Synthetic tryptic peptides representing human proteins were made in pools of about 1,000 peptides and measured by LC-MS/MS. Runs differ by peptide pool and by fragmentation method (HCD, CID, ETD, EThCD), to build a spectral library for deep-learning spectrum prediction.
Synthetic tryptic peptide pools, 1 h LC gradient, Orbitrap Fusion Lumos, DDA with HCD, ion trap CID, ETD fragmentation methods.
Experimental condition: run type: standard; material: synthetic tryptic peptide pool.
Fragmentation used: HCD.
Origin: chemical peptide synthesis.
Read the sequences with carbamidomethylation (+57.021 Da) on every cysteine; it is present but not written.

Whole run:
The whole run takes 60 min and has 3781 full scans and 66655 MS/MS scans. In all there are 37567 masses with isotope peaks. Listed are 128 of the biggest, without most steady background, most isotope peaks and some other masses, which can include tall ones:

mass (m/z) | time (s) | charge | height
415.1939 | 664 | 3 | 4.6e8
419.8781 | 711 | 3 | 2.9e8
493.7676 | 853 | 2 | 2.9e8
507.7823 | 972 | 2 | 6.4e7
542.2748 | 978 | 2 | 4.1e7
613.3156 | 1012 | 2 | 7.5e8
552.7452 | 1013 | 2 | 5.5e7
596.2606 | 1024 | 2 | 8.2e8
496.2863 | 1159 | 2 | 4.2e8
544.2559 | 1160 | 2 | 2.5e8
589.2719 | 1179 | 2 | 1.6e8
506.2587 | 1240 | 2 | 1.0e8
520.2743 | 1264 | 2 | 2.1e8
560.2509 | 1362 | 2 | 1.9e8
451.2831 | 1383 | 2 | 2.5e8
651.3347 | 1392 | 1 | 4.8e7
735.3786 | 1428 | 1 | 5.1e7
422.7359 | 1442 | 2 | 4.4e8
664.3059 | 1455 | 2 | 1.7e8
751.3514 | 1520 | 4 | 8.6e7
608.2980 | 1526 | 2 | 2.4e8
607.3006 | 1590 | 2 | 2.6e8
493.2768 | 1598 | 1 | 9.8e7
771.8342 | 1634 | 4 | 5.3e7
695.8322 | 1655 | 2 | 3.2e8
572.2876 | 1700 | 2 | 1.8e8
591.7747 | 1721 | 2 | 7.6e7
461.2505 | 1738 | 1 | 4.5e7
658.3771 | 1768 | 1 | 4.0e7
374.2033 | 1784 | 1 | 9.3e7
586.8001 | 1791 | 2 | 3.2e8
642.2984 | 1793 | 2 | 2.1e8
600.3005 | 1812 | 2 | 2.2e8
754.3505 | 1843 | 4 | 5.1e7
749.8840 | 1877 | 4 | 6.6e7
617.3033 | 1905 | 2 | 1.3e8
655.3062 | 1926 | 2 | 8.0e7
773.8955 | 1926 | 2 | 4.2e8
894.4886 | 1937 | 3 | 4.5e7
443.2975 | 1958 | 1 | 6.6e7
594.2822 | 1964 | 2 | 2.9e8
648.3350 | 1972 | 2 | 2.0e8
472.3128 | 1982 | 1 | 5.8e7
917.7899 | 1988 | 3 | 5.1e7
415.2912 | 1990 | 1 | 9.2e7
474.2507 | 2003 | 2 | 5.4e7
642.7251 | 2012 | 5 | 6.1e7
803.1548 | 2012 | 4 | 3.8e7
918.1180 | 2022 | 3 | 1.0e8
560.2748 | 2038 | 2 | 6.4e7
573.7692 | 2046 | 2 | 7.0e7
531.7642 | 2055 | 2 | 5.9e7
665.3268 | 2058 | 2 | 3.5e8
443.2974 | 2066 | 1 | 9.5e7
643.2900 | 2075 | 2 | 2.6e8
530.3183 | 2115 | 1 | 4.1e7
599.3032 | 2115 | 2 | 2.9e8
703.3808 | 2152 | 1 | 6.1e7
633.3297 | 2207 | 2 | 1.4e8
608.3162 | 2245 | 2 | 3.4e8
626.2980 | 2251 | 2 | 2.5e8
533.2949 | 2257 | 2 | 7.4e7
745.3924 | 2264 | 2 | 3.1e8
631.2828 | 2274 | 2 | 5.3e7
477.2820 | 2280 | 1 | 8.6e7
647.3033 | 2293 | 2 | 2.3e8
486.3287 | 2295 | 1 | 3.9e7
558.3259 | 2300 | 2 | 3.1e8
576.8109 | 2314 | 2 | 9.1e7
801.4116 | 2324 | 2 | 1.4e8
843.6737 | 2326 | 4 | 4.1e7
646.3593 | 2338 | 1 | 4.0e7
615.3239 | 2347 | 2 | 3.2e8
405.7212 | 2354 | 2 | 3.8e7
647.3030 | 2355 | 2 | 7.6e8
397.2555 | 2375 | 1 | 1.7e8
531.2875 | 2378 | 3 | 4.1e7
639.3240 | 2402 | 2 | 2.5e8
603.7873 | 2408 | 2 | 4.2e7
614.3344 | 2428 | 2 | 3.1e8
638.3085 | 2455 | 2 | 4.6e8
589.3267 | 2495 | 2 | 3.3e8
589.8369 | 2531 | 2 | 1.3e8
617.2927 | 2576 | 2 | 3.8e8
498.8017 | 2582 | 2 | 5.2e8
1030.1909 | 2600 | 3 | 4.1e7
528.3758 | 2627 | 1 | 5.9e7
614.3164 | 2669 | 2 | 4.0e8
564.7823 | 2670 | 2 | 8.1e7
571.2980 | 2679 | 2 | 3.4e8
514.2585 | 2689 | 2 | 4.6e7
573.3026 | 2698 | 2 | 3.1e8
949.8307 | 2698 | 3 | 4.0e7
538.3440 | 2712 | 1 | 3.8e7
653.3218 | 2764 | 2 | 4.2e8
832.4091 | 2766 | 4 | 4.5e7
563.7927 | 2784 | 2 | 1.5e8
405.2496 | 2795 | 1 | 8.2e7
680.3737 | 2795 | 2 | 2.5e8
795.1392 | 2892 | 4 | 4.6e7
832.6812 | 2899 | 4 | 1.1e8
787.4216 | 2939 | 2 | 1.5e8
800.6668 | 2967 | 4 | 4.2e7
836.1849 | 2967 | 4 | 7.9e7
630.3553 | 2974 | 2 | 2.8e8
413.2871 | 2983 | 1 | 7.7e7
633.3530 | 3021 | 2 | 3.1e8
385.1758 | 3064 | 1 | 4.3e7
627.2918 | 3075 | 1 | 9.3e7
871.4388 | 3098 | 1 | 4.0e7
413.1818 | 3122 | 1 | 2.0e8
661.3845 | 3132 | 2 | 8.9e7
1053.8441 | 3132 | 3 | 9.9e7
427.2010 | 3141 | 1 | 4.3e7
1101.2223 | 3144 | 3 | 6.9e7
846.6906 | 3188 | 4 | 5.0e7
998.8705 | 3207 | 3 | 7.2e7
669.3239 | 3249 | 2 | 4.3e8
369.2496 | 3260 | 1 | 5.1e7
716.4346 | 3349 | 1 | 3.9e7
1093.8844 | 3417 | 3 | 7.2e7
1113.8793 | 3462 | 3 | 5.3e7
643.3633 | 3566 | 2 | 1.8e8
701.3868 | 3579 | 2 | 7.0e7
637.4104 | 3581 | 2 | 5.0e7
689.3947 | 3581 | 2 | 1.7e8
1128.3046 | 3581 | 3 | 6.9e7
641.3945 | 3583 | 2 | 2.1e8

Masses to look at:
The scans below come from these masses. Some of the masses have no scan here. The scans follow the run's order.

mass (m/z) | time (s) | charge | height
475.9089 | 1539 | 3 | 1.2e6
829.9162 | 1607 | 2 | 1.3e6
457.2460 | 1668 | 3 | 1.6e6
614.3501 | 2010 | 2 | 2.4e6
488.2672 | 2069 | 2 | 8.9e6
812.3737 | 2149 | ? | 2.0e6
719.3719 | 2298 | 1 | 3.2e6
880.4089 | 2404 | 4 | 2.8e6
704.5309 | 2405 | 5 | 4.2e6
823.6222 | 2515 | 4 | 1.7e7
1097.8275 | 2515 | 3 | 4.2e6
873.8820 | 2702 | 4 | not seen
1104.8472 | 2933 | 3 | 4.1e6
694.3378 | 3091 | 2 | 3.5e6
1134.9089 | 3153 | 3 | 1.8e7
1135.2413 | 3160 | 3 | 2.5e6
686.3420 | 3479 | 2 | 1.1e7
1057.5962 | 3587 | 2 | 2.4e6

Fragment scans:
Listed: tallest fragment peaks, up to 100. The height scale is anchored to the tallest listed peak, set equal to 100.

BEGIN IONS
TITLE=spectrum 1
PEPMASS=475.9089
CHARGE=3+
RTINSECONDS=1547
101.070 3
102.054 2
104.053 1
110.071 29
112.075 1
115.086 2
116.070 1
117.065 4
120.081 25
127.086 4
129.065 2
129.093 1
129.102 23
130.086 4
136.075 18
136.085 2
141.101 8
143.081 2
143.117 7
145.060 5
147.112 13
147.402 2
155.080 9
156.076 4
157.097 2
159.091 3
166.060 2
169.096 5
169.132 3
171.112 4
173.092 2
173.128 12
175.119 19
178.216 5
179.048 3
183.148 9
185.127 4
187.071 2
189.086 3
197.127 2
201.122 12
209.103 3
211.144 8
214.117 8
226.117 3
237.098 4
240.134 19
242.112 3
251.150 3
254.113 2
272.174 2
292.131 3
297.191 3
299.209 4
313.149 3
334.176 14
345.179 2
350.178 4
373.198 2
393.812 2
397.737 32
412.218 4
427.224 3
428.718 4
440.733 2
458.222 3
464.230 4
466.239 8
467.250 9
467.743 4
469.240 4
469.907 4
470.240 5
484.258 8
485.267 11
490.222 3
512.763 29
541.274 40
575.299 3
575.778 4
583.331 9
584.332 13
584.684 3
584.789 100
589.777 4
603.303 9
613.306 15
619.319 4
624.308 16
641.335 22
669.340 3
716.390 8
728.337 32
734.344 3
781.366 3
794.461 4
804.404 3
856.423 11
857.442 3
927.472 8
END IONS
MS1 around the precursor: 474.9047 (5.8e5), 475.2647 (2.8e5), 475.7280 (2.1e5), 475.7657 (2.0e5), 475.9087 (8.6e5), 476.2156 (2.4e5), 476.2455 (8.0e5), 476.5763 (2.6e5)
Peaks accounted for:
| m/z | ion |
|---|---|
| 584.789 | y10 2+ |
| 541.274 | y9 2+ |
| 728.337 | y5 |
| 512.763 | y8 2+ |
| 120.081 | imm. F |
| 641.335 | y11 2+ |
| 175.119 | y1 |
| 240.134 | b3-H2O |
| 136.075 | imm. Y |
| 613.306 | y4 |
| 201.122 | int SL |
| 173.128 | int SL-CO |
| 856.423 | y6 |
| 155.080 | int GP |
| 141.101 | int PA-CO |
| 466.239 | y3 |
| 927.472 | y7 |
| 145.060 | b2 |
| 470.240 | prec-NH3 3+ |
| 169.096 | int PA |
| 575.778 | y10-H2O 2+ |
| 412.218 | int PAKD |
| 117.065 | a2 |
| 127.086 | int GP-CO |
| 469.907 | prec-H2O 3+ |
| 464.230 | y7 2+ |
| 428.718 | y6 2+ |
| 313.149 | int SGPA |
| 297.191 | int PAK |
| 226.117 | int GPA |
| 101.070 | imm. Q |
| 242.112 | int SGP |
| 292.131 | int YQ |
| 345.179 | b4 |
Assignment: GSLSGPAKDFYQR
Conf.: 99%
Could also be: n/a

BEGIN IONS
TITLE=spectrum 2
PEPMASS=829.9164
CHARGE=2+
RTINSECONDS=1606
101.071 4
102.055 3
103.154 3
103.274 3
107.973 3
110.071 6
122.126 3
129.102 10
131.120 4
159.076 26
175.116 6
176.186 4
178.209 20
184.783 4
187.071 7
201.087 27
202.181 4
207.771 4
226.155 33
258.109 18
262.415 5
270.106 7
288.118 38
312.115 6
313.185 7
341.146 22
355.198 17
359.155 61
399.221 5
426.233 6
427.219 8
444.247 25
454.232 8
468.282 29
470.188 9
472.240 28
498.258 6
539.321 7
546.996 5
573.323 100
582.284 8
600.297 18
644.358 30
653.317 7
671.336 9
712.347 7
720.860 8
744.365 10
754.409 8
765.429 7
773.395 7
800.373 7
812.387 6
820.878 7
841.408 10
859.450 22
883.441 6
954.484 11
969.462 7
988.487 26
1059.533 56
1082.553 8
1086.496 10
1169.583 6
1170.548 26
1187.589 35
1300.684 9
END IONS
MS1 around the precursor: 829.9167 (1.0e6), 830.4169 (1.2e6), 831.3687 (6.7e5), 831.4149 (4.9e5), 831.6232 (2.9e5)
Peaks accounted for:
| m/z | ion |
|---|---|
| 573.323 | y5 |
| 359.155 | b4 |
| 1059.533 | y10 |
| 288.118 | b3 |
| 1187.589 | y11 |
| 226.155 | int PK |
| 644.358 | y6 |
| 468.282 | int PKEL |
| 472.240 | b5 |
| 201.087 | int EA |
| 1170.548 | y11-NH3 |
| 159.076 | b2 |
| 988.487 | y9 |
| 444.247 | a5 |
| 341.146 | b4-H2O |
| 859.450 | y8 |
| 600.297 | b6 |
| 258.109 | int GEA |
| 355.198 | int PKE |
| 1086.496 | b11 |
| 671.336 | b7 |
| 1300.684 | y12 |
| 754.409 | y7-H2O |
| 454.232 | b5-H2O |
| 720.860 | b14 2+ |
| 582.284 | b6-H2O |
| 187.071 | int GE |
| 313.185 | int ALQ |
| 800.373 | b8 |
| 270.106 | b3-H2O |
| 653.317 | b7-H2O |
| 1169.583 | y11-H2O |
| 426.233 | int APKE |
| 101.071 | imm. Q |
| 102.055 | imm. E |
Assignment: TGEALQAESQAPKELS
Conf.: 99%
Could also be: n/a

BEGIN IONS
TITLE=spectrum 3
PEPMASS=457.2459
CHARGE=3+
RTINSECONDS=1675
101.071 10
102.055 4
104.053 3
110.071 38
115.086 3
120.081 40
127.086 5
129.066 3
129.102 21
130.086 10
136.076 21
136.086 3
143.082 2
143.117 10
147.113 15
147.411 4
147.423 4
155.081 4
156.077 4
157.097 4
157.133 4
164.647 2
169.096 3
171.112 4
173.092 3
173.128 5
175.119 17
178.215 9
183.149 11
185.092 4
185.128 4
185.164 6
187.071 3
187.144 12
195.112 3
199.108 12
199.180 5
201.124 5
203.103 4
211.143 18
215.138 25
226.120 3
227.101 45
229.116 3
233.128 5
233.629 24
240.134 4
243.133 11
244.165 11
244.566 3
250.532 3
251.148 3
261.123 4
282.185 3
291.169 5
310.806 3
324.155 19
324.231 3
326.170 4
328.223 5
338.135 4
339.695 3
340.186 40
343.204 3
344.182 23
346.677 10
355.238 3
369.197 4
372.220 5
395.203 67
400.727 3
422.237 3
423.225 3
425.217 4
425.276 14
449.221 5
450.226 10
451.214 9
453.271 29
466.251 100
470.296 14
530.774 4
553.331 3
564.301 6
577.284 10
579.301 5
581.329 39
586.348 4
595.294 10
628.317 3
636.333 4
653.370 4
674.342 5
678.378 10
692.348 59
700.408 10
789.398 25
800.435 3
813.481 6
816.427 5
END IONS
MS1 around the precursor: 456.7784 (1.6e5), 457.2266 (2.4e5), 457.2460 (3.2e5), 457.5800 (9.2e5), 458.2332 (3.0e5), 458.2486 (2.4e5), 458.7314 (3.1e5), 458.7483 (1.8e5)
Peaks accounted for:
| m/z | ion |
|---|---|
| 466.251 | y4 |
| 395.203 | y7 2+ |
| 692.348 | y6 |
| 227.101 | b2 |
| 340.186 | b3 |
| 581.329 | b5 |
| 110.071 | imm. H |
| 453.271 | b4 |
| 789.398 | y7 |
| 215.138 | int EL-CO |
| 233.629 | y4 2+ |
| 344.182 | y9 3+ |
| 324.155 | int PPE |
| 175.119 | y1 |
| 425.276 | a4 |
| 199.108 | a2 |
| 243.133 | int EL |
| 101.071 | imm. Q |
| 577.284 | y5-H2O |
| 678.378 | b6 |
| 595.294 | y5 |
| 450.226 | y8-H2O 2+ |
| 346.677 | y6 2+ |
| 564.301 | b5-NH3 |
| 449.221 | y4-NH3 |
| 674.342 | y6-H2O |
| 127.086 | int PG-CO |
| 369.197 | y3 |
| 155.081 | int PG |
| 102.055 | imm. E |
| 195.112 | int PP |
| 553.331 | a5 |
| 355.238 | int LLQ |
| 226.120 | int QP |
Assignment: PELLQPPEPGHR
Conf.: 99%
Could also be: n/a

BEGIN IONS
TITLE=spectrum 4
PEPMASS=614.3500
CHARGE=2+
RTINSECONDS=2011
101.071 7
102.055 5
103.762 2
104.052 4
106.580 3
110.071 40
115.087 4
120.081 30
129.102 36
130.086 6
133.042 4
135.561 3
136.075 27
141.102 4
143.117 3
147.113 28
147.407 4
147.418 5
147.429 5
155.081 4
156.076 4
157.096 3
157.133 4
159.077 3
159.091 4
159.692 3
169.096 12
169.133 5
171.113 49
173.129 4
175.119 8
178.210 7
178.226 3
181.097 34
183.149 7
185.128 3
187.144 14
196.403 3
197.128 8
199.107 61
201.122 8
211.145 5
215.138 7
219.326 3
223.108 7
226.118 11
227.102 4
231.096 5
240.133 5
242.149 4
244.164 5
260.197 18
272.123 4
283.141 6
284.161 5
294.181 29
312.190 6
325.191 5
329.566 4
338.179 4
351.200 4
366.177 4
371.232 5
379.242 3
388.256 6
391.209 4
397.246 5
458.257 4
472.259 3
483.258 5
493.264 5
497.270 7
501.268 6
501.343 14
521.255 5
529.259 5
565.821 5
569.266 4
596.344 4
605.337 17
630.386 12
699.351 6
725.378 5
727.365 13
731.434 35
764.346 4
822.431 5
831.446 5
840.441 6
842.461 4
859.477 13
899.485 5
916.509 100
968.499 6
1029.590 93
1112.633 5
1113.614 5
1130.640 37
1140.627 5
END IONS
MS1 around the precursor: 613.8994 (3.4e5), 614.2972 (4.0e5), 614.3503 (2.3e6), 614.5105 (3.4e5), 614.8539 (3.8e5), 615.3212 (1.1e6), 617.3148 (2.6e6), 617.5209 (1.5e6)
Peaks accounted for:
| m/z | ion |
|---|---|
| 916.509 | y8 |
| 1029.590 | y9 |
| 199.107 | b2 |
| 171.113 | a2 |
| 1130.640 | y10 |
| 129.102 | y1-H2O |
| 731.434 | y6 |
| 181.097 | b2-H2O |
| 294.181 | b3-H2O |
| 147.113 | y1 |
| 260.197 | y2 |
| 605.337 | prec-H2O 2+ |
| 501.343 | y4 |
| 187.144 | int TL-CO |
| 859.477 | y7 |
| 727.365 | b7 |
| 630.386 | y5 |
| 197.128 | int TL-H2O |
| 215.138 | int TL |
| 101.071 | imm. Q |
| 497.270 | b5 |
| 968.499 | b9 |
| 312.190 | b3 |
| 130.086 | y1-NH3 |
| 388.256 | y3 |
| 840.441 | b8 |
| 899.485 | y8-NH3 |
| 822.431 | b8-H2O |
| 1112.633 | y10-H2O |
| 1113.614 | y10-NH3 |
| 565.821 | y10 2+ |
| 231.096 | int TE |
| 102.055 | imm. E |
| 371.232 | y3-NH3 |
| 842.461 | y7-NH3 |
| 242.149 | int LQ |
| 351.200 | b4-H2O |
Assignment: PTLGQTELQLK
Conf.: 99%
Could also be: n/a

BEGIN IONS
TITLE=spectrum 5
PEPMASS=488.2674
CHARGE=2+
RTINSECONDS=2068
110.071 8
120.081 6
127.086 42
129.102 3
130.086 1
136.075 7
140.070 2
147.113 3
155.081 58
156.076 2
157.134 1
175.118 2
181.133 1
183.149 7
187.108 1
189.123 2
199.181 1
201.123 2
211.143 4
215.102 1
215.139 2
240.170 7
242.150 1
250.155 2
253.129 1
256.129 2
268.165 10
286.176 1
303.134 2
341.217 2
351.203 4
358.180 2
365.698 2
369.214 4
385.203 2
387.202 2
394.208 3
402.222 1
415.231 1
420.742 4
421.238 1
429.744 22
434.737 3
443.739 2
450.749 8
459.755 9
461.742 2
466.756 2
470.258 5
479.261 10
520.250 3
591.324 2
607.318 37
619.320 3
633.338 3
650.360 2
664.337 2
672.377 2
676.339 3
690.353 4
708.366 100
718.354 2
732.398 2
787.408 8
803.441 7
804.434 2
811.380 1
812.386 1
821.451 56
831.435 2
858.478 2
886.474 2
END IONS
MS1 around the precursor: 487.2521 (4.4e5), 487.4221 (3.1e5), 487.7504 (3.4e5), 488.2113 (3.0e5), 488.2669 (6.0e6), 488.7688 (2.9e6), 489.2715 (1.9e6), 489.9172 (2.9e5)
Peaks accounted for:
| m/z | ion |
|---|---|
| 708.366 | y6 |
| 155.081 | b2 |
| 821.451 | y7 |
| 127.086 | a2 |
| 607.318 | y5 |
| 479.261 | prec-H2O 2+ |
| 268.165 | b3 |
| 459.755 | y8 2+ |
| 787.408 | b7 |
| 450.749 | y8-H2O 2+ |
| 803.441 | y7-H2O |
| 183.149 | int PL-CO |
| 240.170 | a3 |
| 120.081 | imm. F |
| 369.214 | b4 |
| 211.143 | int PL |
| 351.203 | b4-H2O |
| 690.353 | y6-H2O |
| 520.250 | int TFRD |
| 434.737 | b8-H2O 2+ |
| 394.208 | b7 2+ |
| 804.434 | y7-H2O 13C |
| 385.203 | b7-H2O 2+ |
| 341.217 | a4 |
| 443.739 | b8 2+ |
| 672.377 | b6 |
| 886.474 | b8 |
| 215.139 | int LT |
| 858.478 | a8 |
| 189.123 | y2 |
| 250.155 | b3-H2O |
| 187.108 | int DV-CO |
| 402.222 | y7-H2O 2+ |
| 215.102 | int DV |
Assignment: GPLTFRDVA
Conf.: 99%
Could also be: n/a

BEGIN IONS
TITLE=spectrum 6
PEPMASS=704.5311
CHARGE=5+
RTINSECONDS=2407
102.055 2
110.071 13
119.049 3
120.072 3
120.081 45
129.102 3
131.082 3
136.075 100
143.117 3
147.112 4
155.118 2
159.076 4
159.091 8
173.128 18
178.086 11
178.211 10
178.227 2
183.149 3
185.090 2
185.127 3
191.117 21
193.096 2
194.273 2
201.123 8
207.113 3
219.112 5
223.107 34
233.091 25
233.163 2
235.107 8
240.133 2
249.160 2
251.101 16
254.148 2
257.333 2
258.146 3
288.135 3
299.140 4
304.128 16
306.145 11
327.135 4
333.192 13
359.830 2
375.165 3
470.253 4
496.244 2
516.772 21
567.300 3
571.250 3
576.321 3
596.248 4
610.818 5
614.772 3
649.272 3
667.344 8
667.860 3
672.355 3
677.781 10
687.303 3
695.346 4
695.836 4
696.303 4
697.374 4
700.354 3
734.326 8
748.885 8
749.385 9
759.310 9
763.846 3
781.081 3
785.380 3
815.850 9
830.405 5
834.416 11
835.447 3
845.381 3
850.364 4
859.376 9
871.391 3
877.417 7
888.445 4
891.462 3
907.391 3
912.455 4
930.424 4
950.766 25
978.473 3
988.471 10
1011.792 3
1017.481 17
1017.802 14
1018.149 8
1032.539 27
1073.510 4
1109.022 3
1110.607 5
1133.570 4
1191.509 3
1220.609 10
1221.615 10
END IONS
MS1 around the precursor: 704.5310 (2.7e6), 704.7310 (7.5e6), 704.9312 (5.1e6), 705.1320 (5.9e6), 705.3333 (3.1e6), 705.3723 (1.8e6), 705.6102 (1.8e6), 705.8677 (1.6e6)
Peaks accounted for:
| m/z | ion |
|---|---|
| 136.075 | imm. Y |
| 120.081 | imm. F |
| 223.107 | a2 |
| 1032.539 | y8 |
| 233.091 | b2-H2O |
| 950.766 | y23 3+ |
| 191.117 | int AF-CO |
| 516.772 | y8 2+ |
| 173.128 | int SL-CO |
| 1017.481 | y25 3+ |
| 251.101 | b2 |
| 304.128 | b3-H2O |
| 1017.802 | y25 3+ 13C |
| 333.192 | y2 |
| 110.071 | imm. H |
| 306.145 | int SAF |
| 834.416 | y6 |
| 1221.615 | y10 13C |
| 1220.609 | y10 |
| 988.471 | y24 3+ |
| 749.385 | y12 2+ 13C |
| 667.344 | y11 2+ |
| 159.091 | imm. W |
| 748.885 | y12 2+ |
| 201.123 | int SL |
| 1018.149 | y25 3+ 13C2 |
| 235.107 | int FS |
| 877.417 | y21 3+ |
| 219.112 | int AF |
| 610.818 | y10 2+ |
| 830.405 | y13 2+ |
| 697.374 | y5 |
| 299.140 | int YY-CO |
| 159.076 | int SA |
| 1133.570 | y9 |
| 1073.510 | y17 2+ |
| 470.253 | y3 |
| 147.112 | y1 |
| 930.424 | b16 2+ |
| 327.135 | int YY |
| 785.380 | y19 3+ |
| 1109.022 | y18 2+ |
| 131.082 | int SA-CO |
| 567.300 | y9 2+ |
| 207.113 | int FS-CO |
| 700.354 | int PTHNLH |
| 129.102 | y1-H2O |
| 871.391 | b8-H2O |
| 687.303 | b12 2+ |
| 288.135 | int SAF-H2O |
| 258.146 | int SLG |
| 240.133 | int SLG-H2O |
| 102.055 | imm. E |
Assignment: YSAFSLGYEFHAGHEYYYISTPTHNLHWK
Conf.: 99%
Could also be: n/a

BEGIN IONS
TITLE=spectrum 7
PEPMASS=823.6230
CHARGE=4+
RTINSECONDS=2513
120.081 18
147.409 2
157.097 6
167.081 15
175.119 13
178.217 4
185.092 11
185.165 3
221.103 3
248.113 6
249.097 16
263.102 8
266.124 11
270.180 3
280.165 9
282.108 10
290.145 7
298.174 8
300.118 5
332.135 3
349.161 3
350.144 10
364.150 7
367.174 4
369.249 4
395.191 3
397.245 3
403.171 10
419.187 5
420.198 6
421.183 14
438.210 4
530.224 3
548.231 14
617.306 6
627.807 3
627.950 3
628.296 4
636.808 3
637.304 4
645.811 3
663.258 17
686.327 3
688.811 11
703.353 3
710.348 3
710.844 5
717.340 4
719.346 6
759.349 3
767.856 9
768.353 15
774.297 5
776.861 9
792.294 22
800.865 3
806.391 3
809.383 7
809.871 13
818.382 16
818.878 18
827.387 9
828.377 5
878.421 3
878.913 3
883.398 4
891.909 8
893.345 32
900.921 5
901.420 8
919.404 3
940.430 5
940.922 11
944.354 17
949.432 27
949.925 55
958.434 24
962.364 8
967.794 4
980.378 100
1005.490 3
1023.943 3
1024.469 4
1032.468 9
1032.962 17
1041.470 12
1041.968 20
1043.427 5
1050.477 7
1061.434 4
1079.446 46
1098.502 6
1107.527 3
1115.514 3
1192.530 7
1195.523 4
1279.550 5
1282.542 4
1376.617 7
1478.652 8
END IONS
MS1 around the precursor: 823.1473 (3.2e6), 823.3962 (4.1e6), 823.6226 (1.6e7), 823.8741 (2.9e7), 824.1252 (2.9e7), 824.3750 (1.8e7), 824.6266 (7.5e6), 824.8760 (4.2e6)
Peaks accounted for:
| m/z | ion |
|---|---|
| 980.378 | y8 |
| 949.925 | b17-NH3 2+ |
| 1079.446 | y9 |
| 893.345 | y7 |
| 949.432 | b17-H2O 2+ |
| 958.434 | b17 2+ |
| 792.294 | y6 |
| 1041.968 | b19-NH3 2+ |
| 120.081 | imm. F |
| 818.878 | b15-NH3 2+ |
| 663.258 | y5 |
| 249.097 | b2-NH3 |
| 818.382 | b15-H2O 2+ |
| 768.353 | b14-NH3 2+ |
| 167.081 | int SP-H2O |
| 421.183 | b4-NH3 |
| 548.231 | y4 |
| 175.119 | y1 |
| 1041.470 | b19-H2O 2+ |
| 266.124 | b2 |
| 688.811 | y12 2+ |
| 185.092 | int SP |
| 350.144 | b3-NH3 |
| 282.108 | int DPS-H2O |
| 280.165 | int PSL-H2O |
| 776.861 | b14 2+ |
| 767.856 | b14-H2O 2+ |
| 827.387 | b15 2+ |
| 891.909 | b16-H2O 2+ |
| 901.420 | b16 2+ 13C |
| 962.364 | y8-H2O |
| 298.174 | int PSL |
| 263.102 | int FD |
| 1050.477 | b19 2+ |
| 1192.530 | y10 |
| 290.145 | y2 |
| 364.150 | int FDT |
| 1376.617 | y12 |
| 420.198 | b4-H2O |
| 617.306 | b6-NH3 |
| 1098.502 | b20-NH3 2+ |
| 157.097 | int SP-CO |
| 719.346 | b13 2+ |
| 248.113 | b2-H2O |
| 1279.550 | y11 |
| 900.921 | b16 2+ |
| 710.844 | b13-NH3 2+ |
| 419.187 | y3 |
| 300.118 | int DPS |
| 774.297 | y6-H2O |
| 438.210 | b4 |
| 717.340 | int PHSTFF |
| 367.174 | b3 |
| 637.304 | b12-NH3 2+ |
| 1061.434 | y9-H2O |
| 636.808 | b12-H2O 2+ |
| 349.161 | b3-H2O |
| 397.245 | int PSLV |
| 645.811 | b12 2+ |
| 703.353 | b7-H2O |
| 710.348 | b13-H2O 2+ |
| 332.135 | y5 2+ |
| 530.224 | y4-H2O |
Assignment: QHTAPVSPHSTFFDTFDPSLVSTEDEEDR
Conf.: 99%
Could also be: n/a

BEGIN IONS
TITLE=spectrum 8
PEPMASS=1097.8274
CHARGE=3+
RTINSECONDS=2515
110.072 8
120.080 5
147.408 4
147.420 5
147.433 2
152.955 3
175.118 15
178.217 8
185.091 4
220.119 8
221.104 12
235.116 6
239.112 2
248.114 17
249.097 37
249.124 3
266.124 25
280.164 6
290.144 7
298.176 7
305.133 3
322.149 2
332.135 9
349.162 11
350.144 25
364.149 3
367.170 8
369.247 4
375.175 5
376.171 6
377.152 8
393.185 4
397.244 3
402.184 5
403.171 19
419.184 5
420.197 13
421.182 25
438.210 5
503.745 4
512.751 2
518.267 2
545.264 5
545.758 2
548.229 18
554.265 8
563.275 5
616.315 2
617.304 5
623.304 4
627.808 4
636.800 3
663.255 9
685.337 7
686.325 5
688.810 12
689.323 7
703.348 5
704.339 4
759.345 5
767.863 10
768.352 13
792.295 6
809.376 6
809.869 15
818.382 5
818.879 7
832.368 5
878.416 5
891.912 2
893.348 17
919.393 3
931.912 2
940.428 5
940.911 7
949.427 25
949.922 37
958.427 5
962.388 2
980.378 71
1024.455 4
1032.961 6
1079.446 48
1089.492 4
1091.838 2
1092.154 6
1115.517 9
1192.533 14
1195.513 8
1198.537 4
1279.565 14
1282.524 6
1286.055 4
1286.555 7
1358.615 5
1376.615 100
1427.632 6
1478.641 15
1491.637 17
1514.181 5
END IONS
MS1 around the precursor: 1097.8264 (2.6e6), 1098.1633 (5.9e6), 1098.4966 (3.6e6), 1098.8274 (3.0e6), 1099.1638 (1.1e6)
Same neutral mass as scan 7, at another charge and at about the same time. Shared peaks include that scan's y6, y7, y8, y9, y10, y11, y12 and y12 2+.
Peaks accounted for:
| m/z | ion |
|---|---|
| 1376.615 | y12 |
| 980.378 | y8 |
| 1079.446 | y9 |
| 249.097 | b2-NH3 |
| 949.922 | b17-NH3 2+ |
| 949.427 | b17-H2O 2+ |
| 266.124 | b2 |
| 350.144 | b3-NH3 |
| 421.182 | b4-NH3 |
| 548.229 | y4 |
| 248.114 | b2-H2O |
| 1491.637 | y13 |
| 893.348 | y7 |
| 175.118 | y1 |
| 1279.565 | y11 |
| 1192.533 | y10 |
| 420.197 | b4-H2O |
| 768.352 | b14-NH3 2+ |
| 688.810 | y12 2+ |
| 221.104 | int HT-H2O |
| 349.162 | b3-H2O |
| 767.863 | b14-H2O 2+ |
| 663.255 | y5 |
| 332.135 | y5 2+ |
| 367.170 | b3 |
| 110.072 | imm. H |
| 298.176 | int PSL |
| 689.323 | y12 2+ 13C |
| 818.879 | b15-NH3 2+ |
| 1286.555 | y22 2+ 13C |
| 290.144 | y2 |
| 1092.154 | prec-NH3 3+ |
| 280.164 | int PSL-H2O |
| 792.295 | y6 |
| 1427.632 | y25 2+ |
| 235.116 | int PH |
| 438.210 | b4 |
| 617.304 | b6-NH3 |
| 1358.615 | y12-H2O |
| 958.427 | b17 2+ |
| 818.382 | b15-H2O 2+ |
| 703.348 | b7-H2O |
| 120.080 | imm. F |
| 563.275 | b11-H2O 2+ |
| 419.184 | y3 |
| 704.339 | b7-NH3 |
| 185.091 | int SP |
| 1286.055 | y22 2+ |
| 636.800 | b12-H2O 2+ |
| 919.393 | y16-NH3 2+ |
| 364.149 | int FDT |
| 249.124 | int TF |
| 397.244 | int PSLV |
| 322.149 | int SPH |
| 891.912 | b16-H2O 2+ |
| 616.315 | b6-H2O |
| 518.267 | int PVSPH |
| 239.112 | int HT |
| 512.751 | b10-H2O 2+ |
Assignment: QHTAPVSPHSTFFDTFDPSLVSTEDEEDR
Conf.: 99%
Could also be: n/a

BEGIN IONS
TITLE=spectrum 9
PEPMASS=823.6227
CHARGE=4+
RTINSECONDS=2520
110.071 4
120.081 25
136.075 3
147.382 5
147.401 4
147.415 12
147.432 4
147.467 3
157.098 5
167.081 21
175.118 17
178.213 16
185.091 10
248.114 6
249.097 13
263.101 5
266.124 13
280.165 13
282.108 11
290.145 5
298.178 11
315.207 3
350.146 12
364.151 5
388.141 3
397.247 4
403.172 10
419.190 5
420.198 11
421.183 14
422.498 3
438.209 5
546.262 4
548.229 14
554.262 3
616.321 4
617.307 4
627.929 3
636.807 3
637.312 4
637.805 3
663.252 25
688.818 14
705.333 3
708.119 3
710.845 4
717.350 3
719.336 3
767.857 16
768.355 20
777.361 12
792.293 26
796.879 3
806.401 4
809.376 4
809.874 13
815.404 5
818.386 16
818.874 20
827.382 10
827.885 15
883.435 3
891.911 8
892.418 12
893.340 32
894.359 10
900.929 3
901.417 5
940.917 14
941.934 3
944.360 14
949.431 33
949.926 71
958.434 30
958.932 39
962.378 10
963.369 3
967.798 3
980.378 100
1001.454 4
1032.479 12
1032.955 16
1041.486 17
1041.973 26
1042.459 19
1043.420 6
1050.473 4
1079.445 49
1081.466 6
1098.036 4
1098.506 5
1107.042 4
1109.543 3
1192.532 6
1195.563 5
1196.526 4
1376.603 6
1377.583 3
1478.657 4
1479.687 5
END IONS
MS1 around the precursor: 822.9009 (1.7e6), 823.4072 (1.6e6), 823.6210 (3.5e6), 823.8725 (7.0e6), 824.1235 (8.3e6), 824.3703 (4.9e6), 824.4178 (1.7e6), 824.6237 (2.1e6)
Same precursor as scan 7 and at about the same time. The peaks in common include that scan's y5, y6, y7, y8, y9, y10, y12 and y12 2+.
Peaks accounted for:
| m/z | ion |
|---|---|
| 980.378 | y8 |
| 949.926 | b17-NH3 2+ |
| 1079.445 | y9 |
| 958.932 | b17 2+ 13C |
| 949.431 | b17-H2O 2+ |
| 893.340 | y7 |
| 958.434 | b17 2+ |
| 792.293 | y6 |
| 1041.973 | b19-NH3 2+ |
| 120.081 | imm. F |
| 663.252 | y5 |
| 167.081 | int SP-H2O |
| 818.874 | b15-NH3 2+ |
| 768.355 | b14-NH3 2+ |
| 1042.459 | b19-NH3 2+ 13C |
| 175.118 | y1 |
| 1041.486 | b19-H2O 2+ |
| 767.857 | b14-H2O 2+ |
| 827.885 | b15 2+ 13C |
| 548.229 | y4 |
| 421.183 | b4-NH3 |
| 688.818 | y12 2+ |
| 280.165 | int PSL-H2O |
| 266.124 | b2 |
| 249.097 | b2-NH3 |
| 350.146 | b3-NH3 |
| 892.418 | b16-NH3 2+ |
| 420.198 | b4-H2O |
| 298.178 | int PSL |
| 185.091 | int SP |
| 962.378 | y8-H2O |
| 827.382 | b15 2+ |
| 891.911 | b16-H2O 2+ |
| 1192.532 | y10 |
| 248.114 | b2-H2O |
| 1376.603 | y12 |
| 438.209 | b4 |
| 157.098 | int SP-CO |
| 364.151 | int FDT |
| 290.145 | y2 |
| 901.417 | b16 2+ 13C |
| 419.190 | y3 |
| 1098.506 | b20-NH3 2+ |
| 263.101 | int FD |
| 397.247 | int PSLV |
| 617.307 | b6-NH3 |
| 1050.473 | b19 2+ |
| 110.071 | imm. H |
| 1107.042 | b20 2+ |
| 1098.036 | b20-H2O 2+ |
| 616.321 | b6-H2O |
| 637.312 | b12-NH3 2+ |
| 1001.454 | y17 2+ |
| 710.845 | b13-NH3 2+ |
| 719.336 | b13 2+ |
| 963.369 | y8-NH3 |
| 637.805 | b12-NH3 2+ 13C |
| 900.929 | b16 2+ |
| 636.807 | b12-H2O 2+ |
| 388.141 | y6-NH3 2+ |
Assignment: QHTAPVSPHSTFFDTFDPSLVSTEDEEDR
Conf.: 99%
Could also be: n/a

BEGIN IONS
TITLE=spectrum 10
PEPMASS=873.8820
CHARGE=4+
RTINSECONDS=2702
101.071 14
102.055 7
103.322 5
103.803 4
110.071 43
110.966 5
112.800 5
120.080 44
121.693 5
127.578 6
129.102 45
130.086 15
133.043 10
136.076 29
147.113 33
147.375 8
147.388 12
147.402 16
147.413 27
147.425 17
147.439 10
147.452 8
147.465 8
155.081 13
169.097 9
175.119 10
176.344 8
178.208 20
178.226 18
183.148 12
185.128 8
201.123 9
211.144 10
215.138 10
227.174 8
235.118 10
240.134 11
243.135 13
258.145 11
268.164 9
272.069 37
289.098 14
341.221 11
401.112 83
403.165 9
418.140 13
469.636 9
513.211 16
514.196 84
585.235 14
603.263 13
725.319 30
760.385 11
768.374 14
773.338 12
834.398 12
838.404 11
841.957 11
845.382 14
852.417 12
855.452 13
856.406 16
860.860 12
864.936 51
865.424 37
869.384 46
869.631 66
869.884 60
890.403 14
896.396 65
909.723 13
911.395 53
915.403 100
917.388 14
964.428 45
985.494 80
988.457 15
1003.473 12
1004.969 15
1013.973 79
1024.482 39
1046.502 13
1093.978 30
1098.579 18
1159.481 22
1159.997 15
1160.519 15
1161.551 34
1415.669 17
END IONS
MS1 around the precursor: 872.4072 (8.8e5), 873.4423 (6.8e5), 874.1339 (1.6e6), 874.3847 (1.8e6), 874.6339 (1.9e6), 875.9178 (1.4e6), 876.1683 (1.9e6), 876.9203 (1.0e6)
Peaks accounted for:
| m/z | ion |
|---|---|
| 915.403 | y23 3+ |
| 514.196 | b4-NH3 |
| 401.112 | b3-NH3 |
| 1013.973 | y16 2+ |
| 869.631 | prec-NH3 4+ |
| 896.396 | y22 3+ |
| 869.884 | prec-NH3 4+ 13C |
| 911.395 | y7 |
| 869.384 | prec-H2O 4+ |
| 129.102 | y1-H2O |
| 964.428 | b17 2+ |
| 120.080 | imm. F |
| 110.071 | imm. H |
| 1024.482 | y8 |
| 272.069 | b2-NH3 |
| 1161.551 | y9 |
| 147.113 | y1 |
| 1093.978 | y17 2+ |
| 725.319 | y6 |
| 513.211 | b4-H2O |
| 1004.969 | y16-H2O 2+ |
| 130.086 | y1-NH3 |
| 585.235 | b5-NH3 |
| 289.098 | b2 |
| 101.071 | a1 |
| 418.140 | b3 |
| 243.135 | int EL |
| 155.081 | int GP |
| 773.338 | y18 3+ |
| 341.221 | int INI |
| 258.145 | y2-H2O |
| 235.118 | int PH |
| 215.138 | int EL-CO |
| 133.043 | imm. C(cam) |
| 403.165 | int CEL |
| 185.128 | int LA |
| 102.055 | imm. E |
Assignment: QCELAFGPGSQMCPHINICMHLWCTSTEK
Conf.: 90%
Could also be: n/a

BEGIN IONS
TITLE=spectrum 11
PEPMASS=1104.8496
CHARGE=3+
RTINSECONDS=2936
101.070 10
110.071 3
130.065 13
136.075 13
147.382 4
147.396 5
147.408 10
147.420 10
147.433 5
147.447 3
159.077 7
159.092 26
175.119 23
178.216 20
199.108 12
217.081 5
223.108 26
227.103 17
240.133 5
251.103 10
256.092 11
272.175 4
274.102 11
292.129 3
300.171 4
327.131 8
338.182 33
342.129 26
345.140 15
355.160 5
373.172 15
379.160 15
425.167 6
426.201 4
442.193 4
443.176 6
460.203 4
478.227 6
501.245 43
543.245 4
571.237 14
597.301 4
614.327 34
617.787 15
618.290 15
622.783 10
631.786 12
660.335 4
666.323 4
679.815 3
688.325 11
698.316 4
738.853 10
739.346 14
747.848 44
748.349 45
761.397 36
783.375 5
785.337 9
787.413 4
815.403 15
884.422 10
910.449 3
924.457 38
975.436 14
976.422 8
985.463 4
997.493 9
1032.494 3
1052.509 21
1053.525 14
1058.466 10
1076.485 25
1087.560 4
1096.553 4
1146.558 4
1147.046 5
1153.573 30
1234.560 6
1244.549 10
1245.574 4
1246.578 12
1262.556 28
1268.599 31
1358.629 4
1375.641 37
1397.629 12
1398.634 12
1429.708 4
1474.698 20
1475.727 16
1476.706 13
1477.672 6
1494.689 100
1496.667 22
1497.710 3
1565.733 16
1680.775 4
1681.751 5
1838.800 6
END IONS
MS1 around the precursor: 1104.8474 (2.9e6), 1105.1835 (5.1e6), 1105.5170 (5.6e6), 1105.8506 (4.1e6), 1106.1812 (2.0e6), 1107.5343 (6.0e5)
Peaks accounted for:
| m/z | ion |
|---|---|
| 1494.689 | y11 |
| 748.349 | y11 2+ 13C |
| 747.848 | y11 2+ |
| 501.245 | y3 |
| 924.457 | y6 |
| 1375.641 | b11 |
| 761.397 | y5 |
| 614.327 | y4 |
| 338.182 | y2 |
| 1268.599 | y9 |
| 1153.573 | y8 |
| 1262.556 | b10 |
| 342.129 | int PED |
| 223.108 | a2 |
| 159.092 | imm. W |
| 1076.485 | b9 |
| 175.119 | y1 |
| 1052.509 | y7 |
| 1474.698 | b12 |
| 227.103 | int PE |
| 1565.733 | y12 |
| 815.403 | b7 |
| 345.140 | int DTQ |
| 379.160 | b3 |
| 373.172 | int VGTD |
| 571.237 | int PEDTQ |
| 739.346 | y11-NH3 2+ |
| 975.436 | b8 |
| 1053.525 | y7 13C |
| 1476.706 | y11-H2O |
| 136.075 | imm. Y |
| 1398.634 | y10 13C |
| 199.108 | int PE-CO |
| 631.786 | b10 2+ |
| 1397.629 | y10 |
| 688.325 | b11 2+ |
| 274.102 | int GTD |
| 256.092 | int GTD-H2O |
| 738.853 | y11-H2O 2+ |
| 101.070 | imm. Q |
| 622.783 | b10-H2O 2+ |
| 1058.466 | b9-H2O |
| 251.103 | b2 |
| 1244.549 | b10-H2O |
| 327.131 | int YY |
| 159.077 | int GT |
| 478.227 | b4 |
| 1838.800 | y15 |
| 443.176 | int PEDT |
| 1234.560 | a10 |
| 1477.672 | y11-NH3 |
| 1681.751 | y13 13C |
| 783.375 | y12 2+ |
| 217.081 | int TD |
| 272.175 | int WL-CO |
| 660.335 | b6-H2O |
| 787.413 | a7 |
| 1680.775 | y13 |
| 300.171 | int WL |
| 597.301 | y4-NH3 |
| 1358.629 | b11-NH3 |
| 110.071 | imm. H |
| 292.129 | int YQ |
| 679.815 | b11-NH3 2+ |
Assignment: SYQVSLHCTWLVGTDAPEDTQYFLYYR
Conf.: 99%
Could also be: n/a

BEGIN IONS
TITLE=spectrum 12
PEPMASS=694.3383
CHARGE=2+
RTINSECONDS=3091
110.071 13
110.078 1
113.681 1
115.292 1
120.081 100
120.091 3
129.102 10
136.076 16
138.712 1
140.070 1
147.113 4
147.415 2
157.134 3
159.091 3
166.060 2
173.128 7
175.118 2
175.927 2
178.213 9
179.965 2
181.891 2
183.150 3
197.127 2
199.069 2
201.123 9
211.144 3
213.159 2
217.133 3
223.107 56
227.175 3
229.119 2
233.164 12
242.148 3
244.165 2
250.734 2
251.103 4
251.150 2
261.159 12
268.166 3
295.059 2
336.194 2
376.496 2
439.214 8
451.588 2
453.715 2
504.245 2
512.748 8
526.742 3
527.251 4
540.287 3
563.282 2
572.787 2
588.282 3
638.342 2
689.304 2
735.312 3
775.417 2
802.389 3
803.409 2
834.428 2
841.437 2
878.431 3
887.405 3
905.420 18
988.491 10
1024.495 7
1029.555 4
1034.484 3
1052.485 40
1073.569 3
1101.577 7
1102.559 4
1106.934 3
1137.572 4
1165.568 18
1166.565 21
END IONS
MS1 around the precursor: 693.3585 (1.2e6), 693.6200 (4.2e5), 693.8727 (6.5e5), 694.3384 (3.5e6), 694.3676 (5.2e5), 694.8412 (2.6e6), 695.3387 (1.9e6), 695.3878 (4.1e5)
Peaks accounted for:
| m/z | ion |
|---|---|
| 120.081 | imm. F |
| 223.107 | y2 |
| 1052.485 | b9 |
| 1166.565 | b10 13C |
| 905.420 | b8 |
| 1165.568 | b10 |
| 136.076 | imm. Y |
| 110.071 | imm. H |
| 261.159 | int LF |
| 233.164 | int LF-CO |
| 988.491 | b9-CH4SO |
| 201.123 | int LS |
| 512.748 | y9 2+ |
| 1024.495 | y9 |
| 1101.577 | b10-CH4SO |
| 173.128 | int LS-CO |
| 1137.572 | y10 |
| 251.103 | b2 |
| 527.251 | b9 2+ 13C |
| 588.282 | b5 |
| 526.742 | b9 2+ |
| 1073.569 | y10-CH4SO |
| 887.405 | b8-H2O |
| 735.312 | b6 |
| 1034.484 | b9-H2O |
| 336.194 | y3 |
Assignment: SYLSHM[Oxidation]GLFLFG
Conf.: 99%
Could also be: n/a

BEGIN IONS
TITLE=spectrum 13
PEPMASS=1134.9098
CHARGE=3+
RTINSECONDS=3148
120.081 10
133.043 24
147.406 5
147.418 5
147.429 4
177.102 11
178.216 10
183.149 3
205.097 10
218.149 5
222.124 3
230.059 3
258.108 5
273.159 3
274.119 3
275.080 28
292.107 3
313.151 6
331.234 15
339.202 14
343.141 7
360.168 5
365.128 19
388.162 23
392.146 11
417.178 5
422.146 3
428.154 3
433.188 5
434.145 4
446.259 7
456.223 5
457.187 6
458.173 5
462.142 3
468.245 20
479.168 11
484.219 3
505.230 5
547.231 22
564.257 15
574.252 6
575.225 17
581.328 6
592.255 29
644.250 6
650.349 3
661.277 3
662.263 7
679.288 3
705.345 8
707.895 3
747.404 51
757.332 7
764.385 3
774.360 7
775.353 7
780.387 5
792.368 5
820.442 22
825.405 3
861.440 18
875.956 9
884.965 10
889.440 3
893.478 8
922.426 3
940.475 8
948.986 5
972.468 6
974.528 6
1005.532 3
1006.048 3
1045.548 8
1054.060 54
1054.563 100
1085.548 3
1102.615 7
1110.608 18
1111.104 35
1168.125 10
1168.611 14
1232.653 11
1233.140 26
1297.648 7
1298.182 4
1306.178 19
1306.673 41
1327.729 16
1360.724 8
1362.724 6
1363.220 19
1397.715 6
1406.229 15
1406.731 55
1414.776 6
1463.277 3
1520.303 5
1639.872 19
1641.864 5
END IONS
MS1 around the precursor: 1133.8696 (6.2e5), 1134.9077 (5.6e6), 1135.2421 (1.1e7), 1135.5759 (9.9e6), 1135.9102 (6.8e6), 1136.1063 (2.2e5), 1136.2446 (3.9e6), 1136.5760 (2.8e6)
Peaks accounted for:
| m/z | ion |
|---|---|
| 1054.563 | y19 2+ 13C |
| 1054.060 | y19 2+ |
| 747.404 | y7 |
| 1306.673 | y23 2+ 13C |
| 1111.104 | y20 2+ 13C |
| 592.255 | b5 |
| 275.080 | int CN |
| 1233.140 | y22 2+ 13C |
| 133.043 | imm. C(cam) |
| 388.162 | int CNI |
| 820.442 | y15 2+ |
| 468.245 | int PLQE |
| 1306.178 | y23 2+ |
| 1363.220 | y24 2+ 13C |
| 365.128 | b3 |
| 1639.872 | y15 |
| 1110.608 | y20 2+ |
| 861.440 | y8 |
| 575.225 | b5-NH3 |
| 1327.729 | y12 |
| 1406.229 | y25 2+ |
| 331.234 | y3 |
| 564.257 | a5 |
| 1168.611 | y21 2+ 13C |
| 339.202 | int PLQ |
| 479.168 | b4 |
| 1232.653 | y22 2+ |
| 177.102 | a2 |
| 392.146 | int FED |
| 1168.125 | y21 2+ |
| 205.097 | b2 |
| 884.965 | y16 2+ |
| 120.081 | imm. F |
| 875.956 | y16-H2O 2+ |
| 940.475 | y17-NH3 2+ |
| 1045.548 | y19-NH3 2+ |
| 446.259 | y4 |
| 1102.615 | y10 |
| 662.263 | b6-NH3 |
| 775.353 | b7-NH3 |
| 774.360 | b7-H2O |
| 1297.648 | y23-NH3 2+ |
| 1414.776 | y13 |
| 1362.724 | y24 2+ |
| 974.528 | y9 |
| 313.151 | int PQS |
| 574.252 | b5-H2O |
| 1397.715 | y13-NH3 |
| 417.178 | int PGFD |
| 948.986 | y17 2+ |
| 792.368 | b7 |
| 218.149 | y2 |
| 505.230 | int LFED |
| 258.108 | int QE |
| 661.277 | b6-H2O |
| 679.288 | b6 |
| 1005.532 | y18 2+ |
| 422.146 | int FCN |
| 462.142 | b4-NH3 |
| 707.895 | y13 2+ |
| 650.349 | y6 |
| 1006.048 | y18 2+ 13C |
| 922.426 | b8-NH3 |
| 764.385 | a7 |
Assignment: GFCNISLFEDLPLQEPQSPQKLNPGFDLAK
Conf.: 99%
Could also be: n/a

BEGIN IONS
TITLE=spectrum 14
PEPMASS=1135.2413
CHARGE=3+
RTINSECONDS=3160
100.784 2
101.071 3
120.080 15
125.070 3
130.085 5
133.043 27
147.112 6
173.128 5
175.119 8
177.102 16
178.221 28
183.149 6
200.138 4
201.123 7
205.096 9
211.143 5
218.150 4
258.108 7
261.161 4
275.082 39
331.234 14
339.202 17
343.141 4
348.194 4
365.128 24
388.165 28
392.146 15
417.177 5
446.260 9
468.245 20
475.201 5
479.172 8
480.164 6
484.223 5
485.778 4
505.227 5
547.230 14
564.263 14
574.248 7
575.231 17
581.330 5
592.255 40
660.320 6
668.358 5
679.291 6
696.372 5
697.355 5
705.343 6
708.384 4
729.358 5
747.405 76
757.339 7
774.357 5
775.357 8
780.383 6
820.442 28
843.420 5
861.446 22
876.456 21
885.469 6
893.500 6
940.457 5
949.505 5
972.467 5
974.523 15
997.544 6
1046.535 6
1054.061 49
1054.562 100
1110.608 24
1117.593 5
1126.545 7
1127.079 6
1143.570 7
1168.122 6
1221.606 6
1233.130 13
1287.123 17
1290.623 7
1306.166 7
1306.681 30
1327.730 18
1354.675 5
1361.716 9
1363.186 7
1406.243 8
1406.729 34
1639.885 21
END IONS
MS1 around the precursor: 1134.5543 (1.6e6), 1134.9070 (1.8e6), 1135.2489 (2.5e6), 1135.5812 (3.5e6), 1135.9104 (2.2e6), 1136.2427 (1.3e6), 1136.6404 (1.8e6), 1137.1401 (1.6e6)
Peaks accounted for:
| m/z | ion |
|---|---|
| 1054.562 | y19 2+ 13C |
| 747.405 | y7 |
| 1054.061 | y19 2+ |
| 592.255 | b5 |
| 275.082 | int CN |
| 1406.729 | y25 2+ 13C |
| 1306.681 | y23 2+ 13C |
| 388.165 | int CNI |
| 820.442 | y15 2+ |
| 133.043 | imm. C(cam) |
| 1110.608 | y20 2+ |
| 365.128 | b3 |
| 861.446 | y8 |
| 876.456 | y16-NH3 2+ |
| 1639.885 | y15 |
| 468.245 | int PLQE |
| 1327.730 | y12 |
| 339.202 | int PLQ |
| 575.231 | b5-NH3 |
| 177.102 | a2 |
| 392.146 | int FED |
| 120.080 | imm. F |
| 974.523 | y9 |
| 331.234 | y3 |
| 564.263 | a5 |
| 205.096 | b2 |
| 446.260 | y4 |
| 775.357 | b7-NH3 |
| 1406.243 | y25 2+ |
| 479.172 | b4 |
| 201.123 | y2-NH3 |
| 574.248 | b5-H2O |
| 1306.166 | y23 2+ |
| 258.108 | int QE |
| 679.291 | b6 |
| 1168.122 | y21 2+ |
| 183.149 | int LP-CO |
| 147.112 | y1 |
| 774.357 | b7-H2O |
| 211.143 | int LP |
| 843.420 | y8-H2O |
| 475.201 | int CNIS |
| 417.177 | int PGFD |
| 505.227 | int LFED |
| 130.085 | y1-NH3 |
| 348.194 | int SLF |
| 261.161 | int LF |
| 218.150 | y2 |
| 200.138 | y2-H2O |
| 101.071 | imm. Q |
Assignment: GFCNISLFEDLPLQEPQSPQKLNPGFDLAK picked at isotope +1
Conf.: 90%
Could also be: n/a

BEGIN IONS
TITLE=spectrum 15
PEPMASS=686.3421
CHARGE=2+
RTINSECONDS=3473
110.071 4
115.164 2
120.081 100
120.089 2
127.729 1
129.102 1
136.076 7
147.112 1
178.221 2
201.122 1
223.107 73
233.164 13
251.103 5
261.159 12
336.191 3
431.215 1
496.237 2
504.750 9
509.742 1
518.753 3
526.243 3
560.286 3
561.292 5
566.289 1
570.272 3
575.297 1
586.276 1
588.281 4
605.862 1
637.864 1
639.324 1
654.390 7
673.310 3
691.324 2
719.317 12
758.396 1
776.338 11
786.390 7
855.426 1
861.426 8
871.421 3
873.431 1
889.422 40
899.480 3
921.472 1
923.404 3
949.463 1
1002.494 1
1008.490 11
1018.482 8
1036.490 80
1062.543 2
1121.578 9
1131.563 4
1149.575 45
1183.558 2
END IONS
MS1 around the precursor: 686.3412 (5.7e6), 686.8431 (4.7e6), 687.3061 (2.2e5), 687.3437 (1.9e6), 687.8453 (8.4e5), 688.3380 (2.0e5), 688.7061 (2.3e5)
Compared with scan 12, this peptide measures about 15.99 Da lighter. The peaks in common include that scan's b2, b5, y2 and y3. Moved by the same mass, divided by the ion's charge: that scan's b6 to 719.317, b8 to 889.422, b9 to 1036.490, b9 2+ to 518.753, b10 to 1149.575.
Peaks accounted for:
| m/z | ion |
|---|---|
| 120.081 | imm. F |
| 1036.490 | b9 |
| 223.107 | y2 |
| 1149.575 | b10 |
| 889.422 | b8 |
| 233.164 | int LF-CO |
| 261.159 | int LF |
| 719.317 | b6 |
| 1008.490 | y9 |
| 776.338 | b7 |
| 504.750 | y9 2+ |
| 1121.578 | y10 |
| 861.426 | a8 |
| 1018.482 | b9-H2O |
| 136.076 | imm. Y |
| 251.103 | b2 |
| 561.292 | y10 2+ |
| 588.281 | b5 |
| 1131.563 | b10-H2O |
| 110.071 | imm. H |
| 518.753 | b9 2+ |
| 570.272 | b5-H2O |
| 560.286 | a5 |
| 336.191 | y3 |
| 691.324 | a6 |
| 509.742 | b9-H2O 2+ |
| 566.289 | b10-H2O 2+ |
| 921.472 | y8 |
| 201.122 | int LS |
Assignment: SYLSHMGLFLFG
Conf.: 99%
Could also be: n/a

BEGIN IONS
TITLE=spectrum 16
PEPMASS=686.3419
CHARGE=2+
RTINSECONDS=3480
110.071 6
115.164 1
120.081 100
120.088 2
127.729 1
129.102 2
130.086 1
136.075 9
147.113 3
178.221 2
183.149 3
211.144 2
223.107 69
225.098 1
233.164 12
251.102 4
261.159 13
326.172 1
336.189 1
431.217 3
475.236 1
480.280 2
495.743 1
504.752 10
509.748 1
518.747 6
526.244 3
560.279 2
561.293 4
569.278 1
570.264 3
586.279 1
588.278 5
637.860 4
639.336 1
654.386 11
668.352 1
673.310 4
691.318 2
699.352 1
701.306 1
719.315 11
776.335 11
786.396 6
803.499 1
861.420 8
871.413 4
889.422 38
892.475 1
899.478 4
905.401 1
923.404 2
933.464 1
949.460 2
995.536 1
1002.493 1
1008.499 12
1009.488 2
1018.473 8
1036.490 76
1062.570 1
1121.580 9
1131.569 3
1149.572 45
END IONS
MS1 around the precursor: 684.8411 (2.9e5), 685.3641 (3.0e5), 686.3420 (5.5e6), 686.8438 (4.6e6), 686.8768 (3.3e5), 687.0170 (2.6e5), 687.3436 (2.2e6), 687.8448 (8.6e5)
Same precursor as scan 15 and at about the same time. Shared peaks include scan 15's b9 2+, b10, y2, y3, y9, y9 2+, y10 and y10 2+.
Peaks accounted for:
| m/z | ion |
|---|---|
| 120.081 | imm. F |
| 1036.490 | b9 |
| 223.107 | y2 |
| 1149.572 | b10 |
| 889.422 | b8 |
| 261.159 | int LF |
| 1008.499 | y9 |
| 233.164 | int LF-CO |
| 719.315 | b6 |
| 776.335 | b7 |
| 504.752 | y9 2+ |
| 1121.580 | y10 |
| 136.075 | imm. Y |
| 861.420 | a8 |
| 1018.473 | b9-H2O |
| 518.747 | b9 2+ |
| 110.071 | imm. H |
| 588.278 | b5 |
| 871.413 | b8-H2O |
| 251.102 | b2 |
| 561.293 | y10 2+ |
| 1131.569 | b10-H2O |
| 570.264 | b5-H2O |
| 560.279 | a5 |
| 691.318 | a6 |
| 1009.488 | y9 13C |
| 336.189 | y3 |
| 225.098 | int SH |
| 509.748 | b9-H2O 2+ |
| 701.306 | b6-H2O |
| 495.743 | y9-H2O 2+ |
Assignment: SYLSHMGLFLFG
Conf.: 99%
Could also be: n/a

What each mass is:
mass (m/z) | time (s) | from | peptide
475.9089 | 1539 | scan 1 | GSLSGPAKDFYQR
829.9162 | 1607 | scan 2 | TGEALQAESQAPKELS
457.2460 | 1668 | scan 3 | PELLQPPEPGHR
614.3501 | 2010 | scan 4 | PTLGQTELQLK
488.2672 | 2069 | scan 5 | GPLTFRDVA
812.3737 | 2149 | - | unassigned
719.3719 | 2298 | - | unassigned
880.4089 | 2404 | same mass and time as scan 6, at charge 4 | YSAFSLGYEFHAGHEYYYISTPTHNLHWK
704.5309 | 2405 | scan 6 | YSAFSLGYEFHAGHEYYYISTPTHNLHWK
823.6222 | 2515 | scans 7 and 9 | QHTAPVSPHSTFFDTFDPSLVSTEDEEDR
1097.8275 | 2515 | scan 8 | QHTAPVSPHSTFFDTFDPSLVSTEDEEDR
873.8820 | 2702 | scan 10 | QCELAFGPGSQMCPHINICMHLWCTSTEK
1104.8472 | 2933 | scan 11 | SYQVSLHCTWLVGTDAPEDTQYFLYYR
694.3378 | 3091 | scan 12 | SYLSHM[Oxidation]GLFLFG
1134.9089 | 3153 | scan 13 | GFCNISLFEDLPLQEPQSPQKLNPGFDLAK
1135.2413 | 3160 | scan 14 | GFCNISLFEDLPLQEPQSPQKLNPGFDLAK picked at isotope +1
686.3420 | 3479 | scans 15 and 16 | SYLSHMGLFLFG
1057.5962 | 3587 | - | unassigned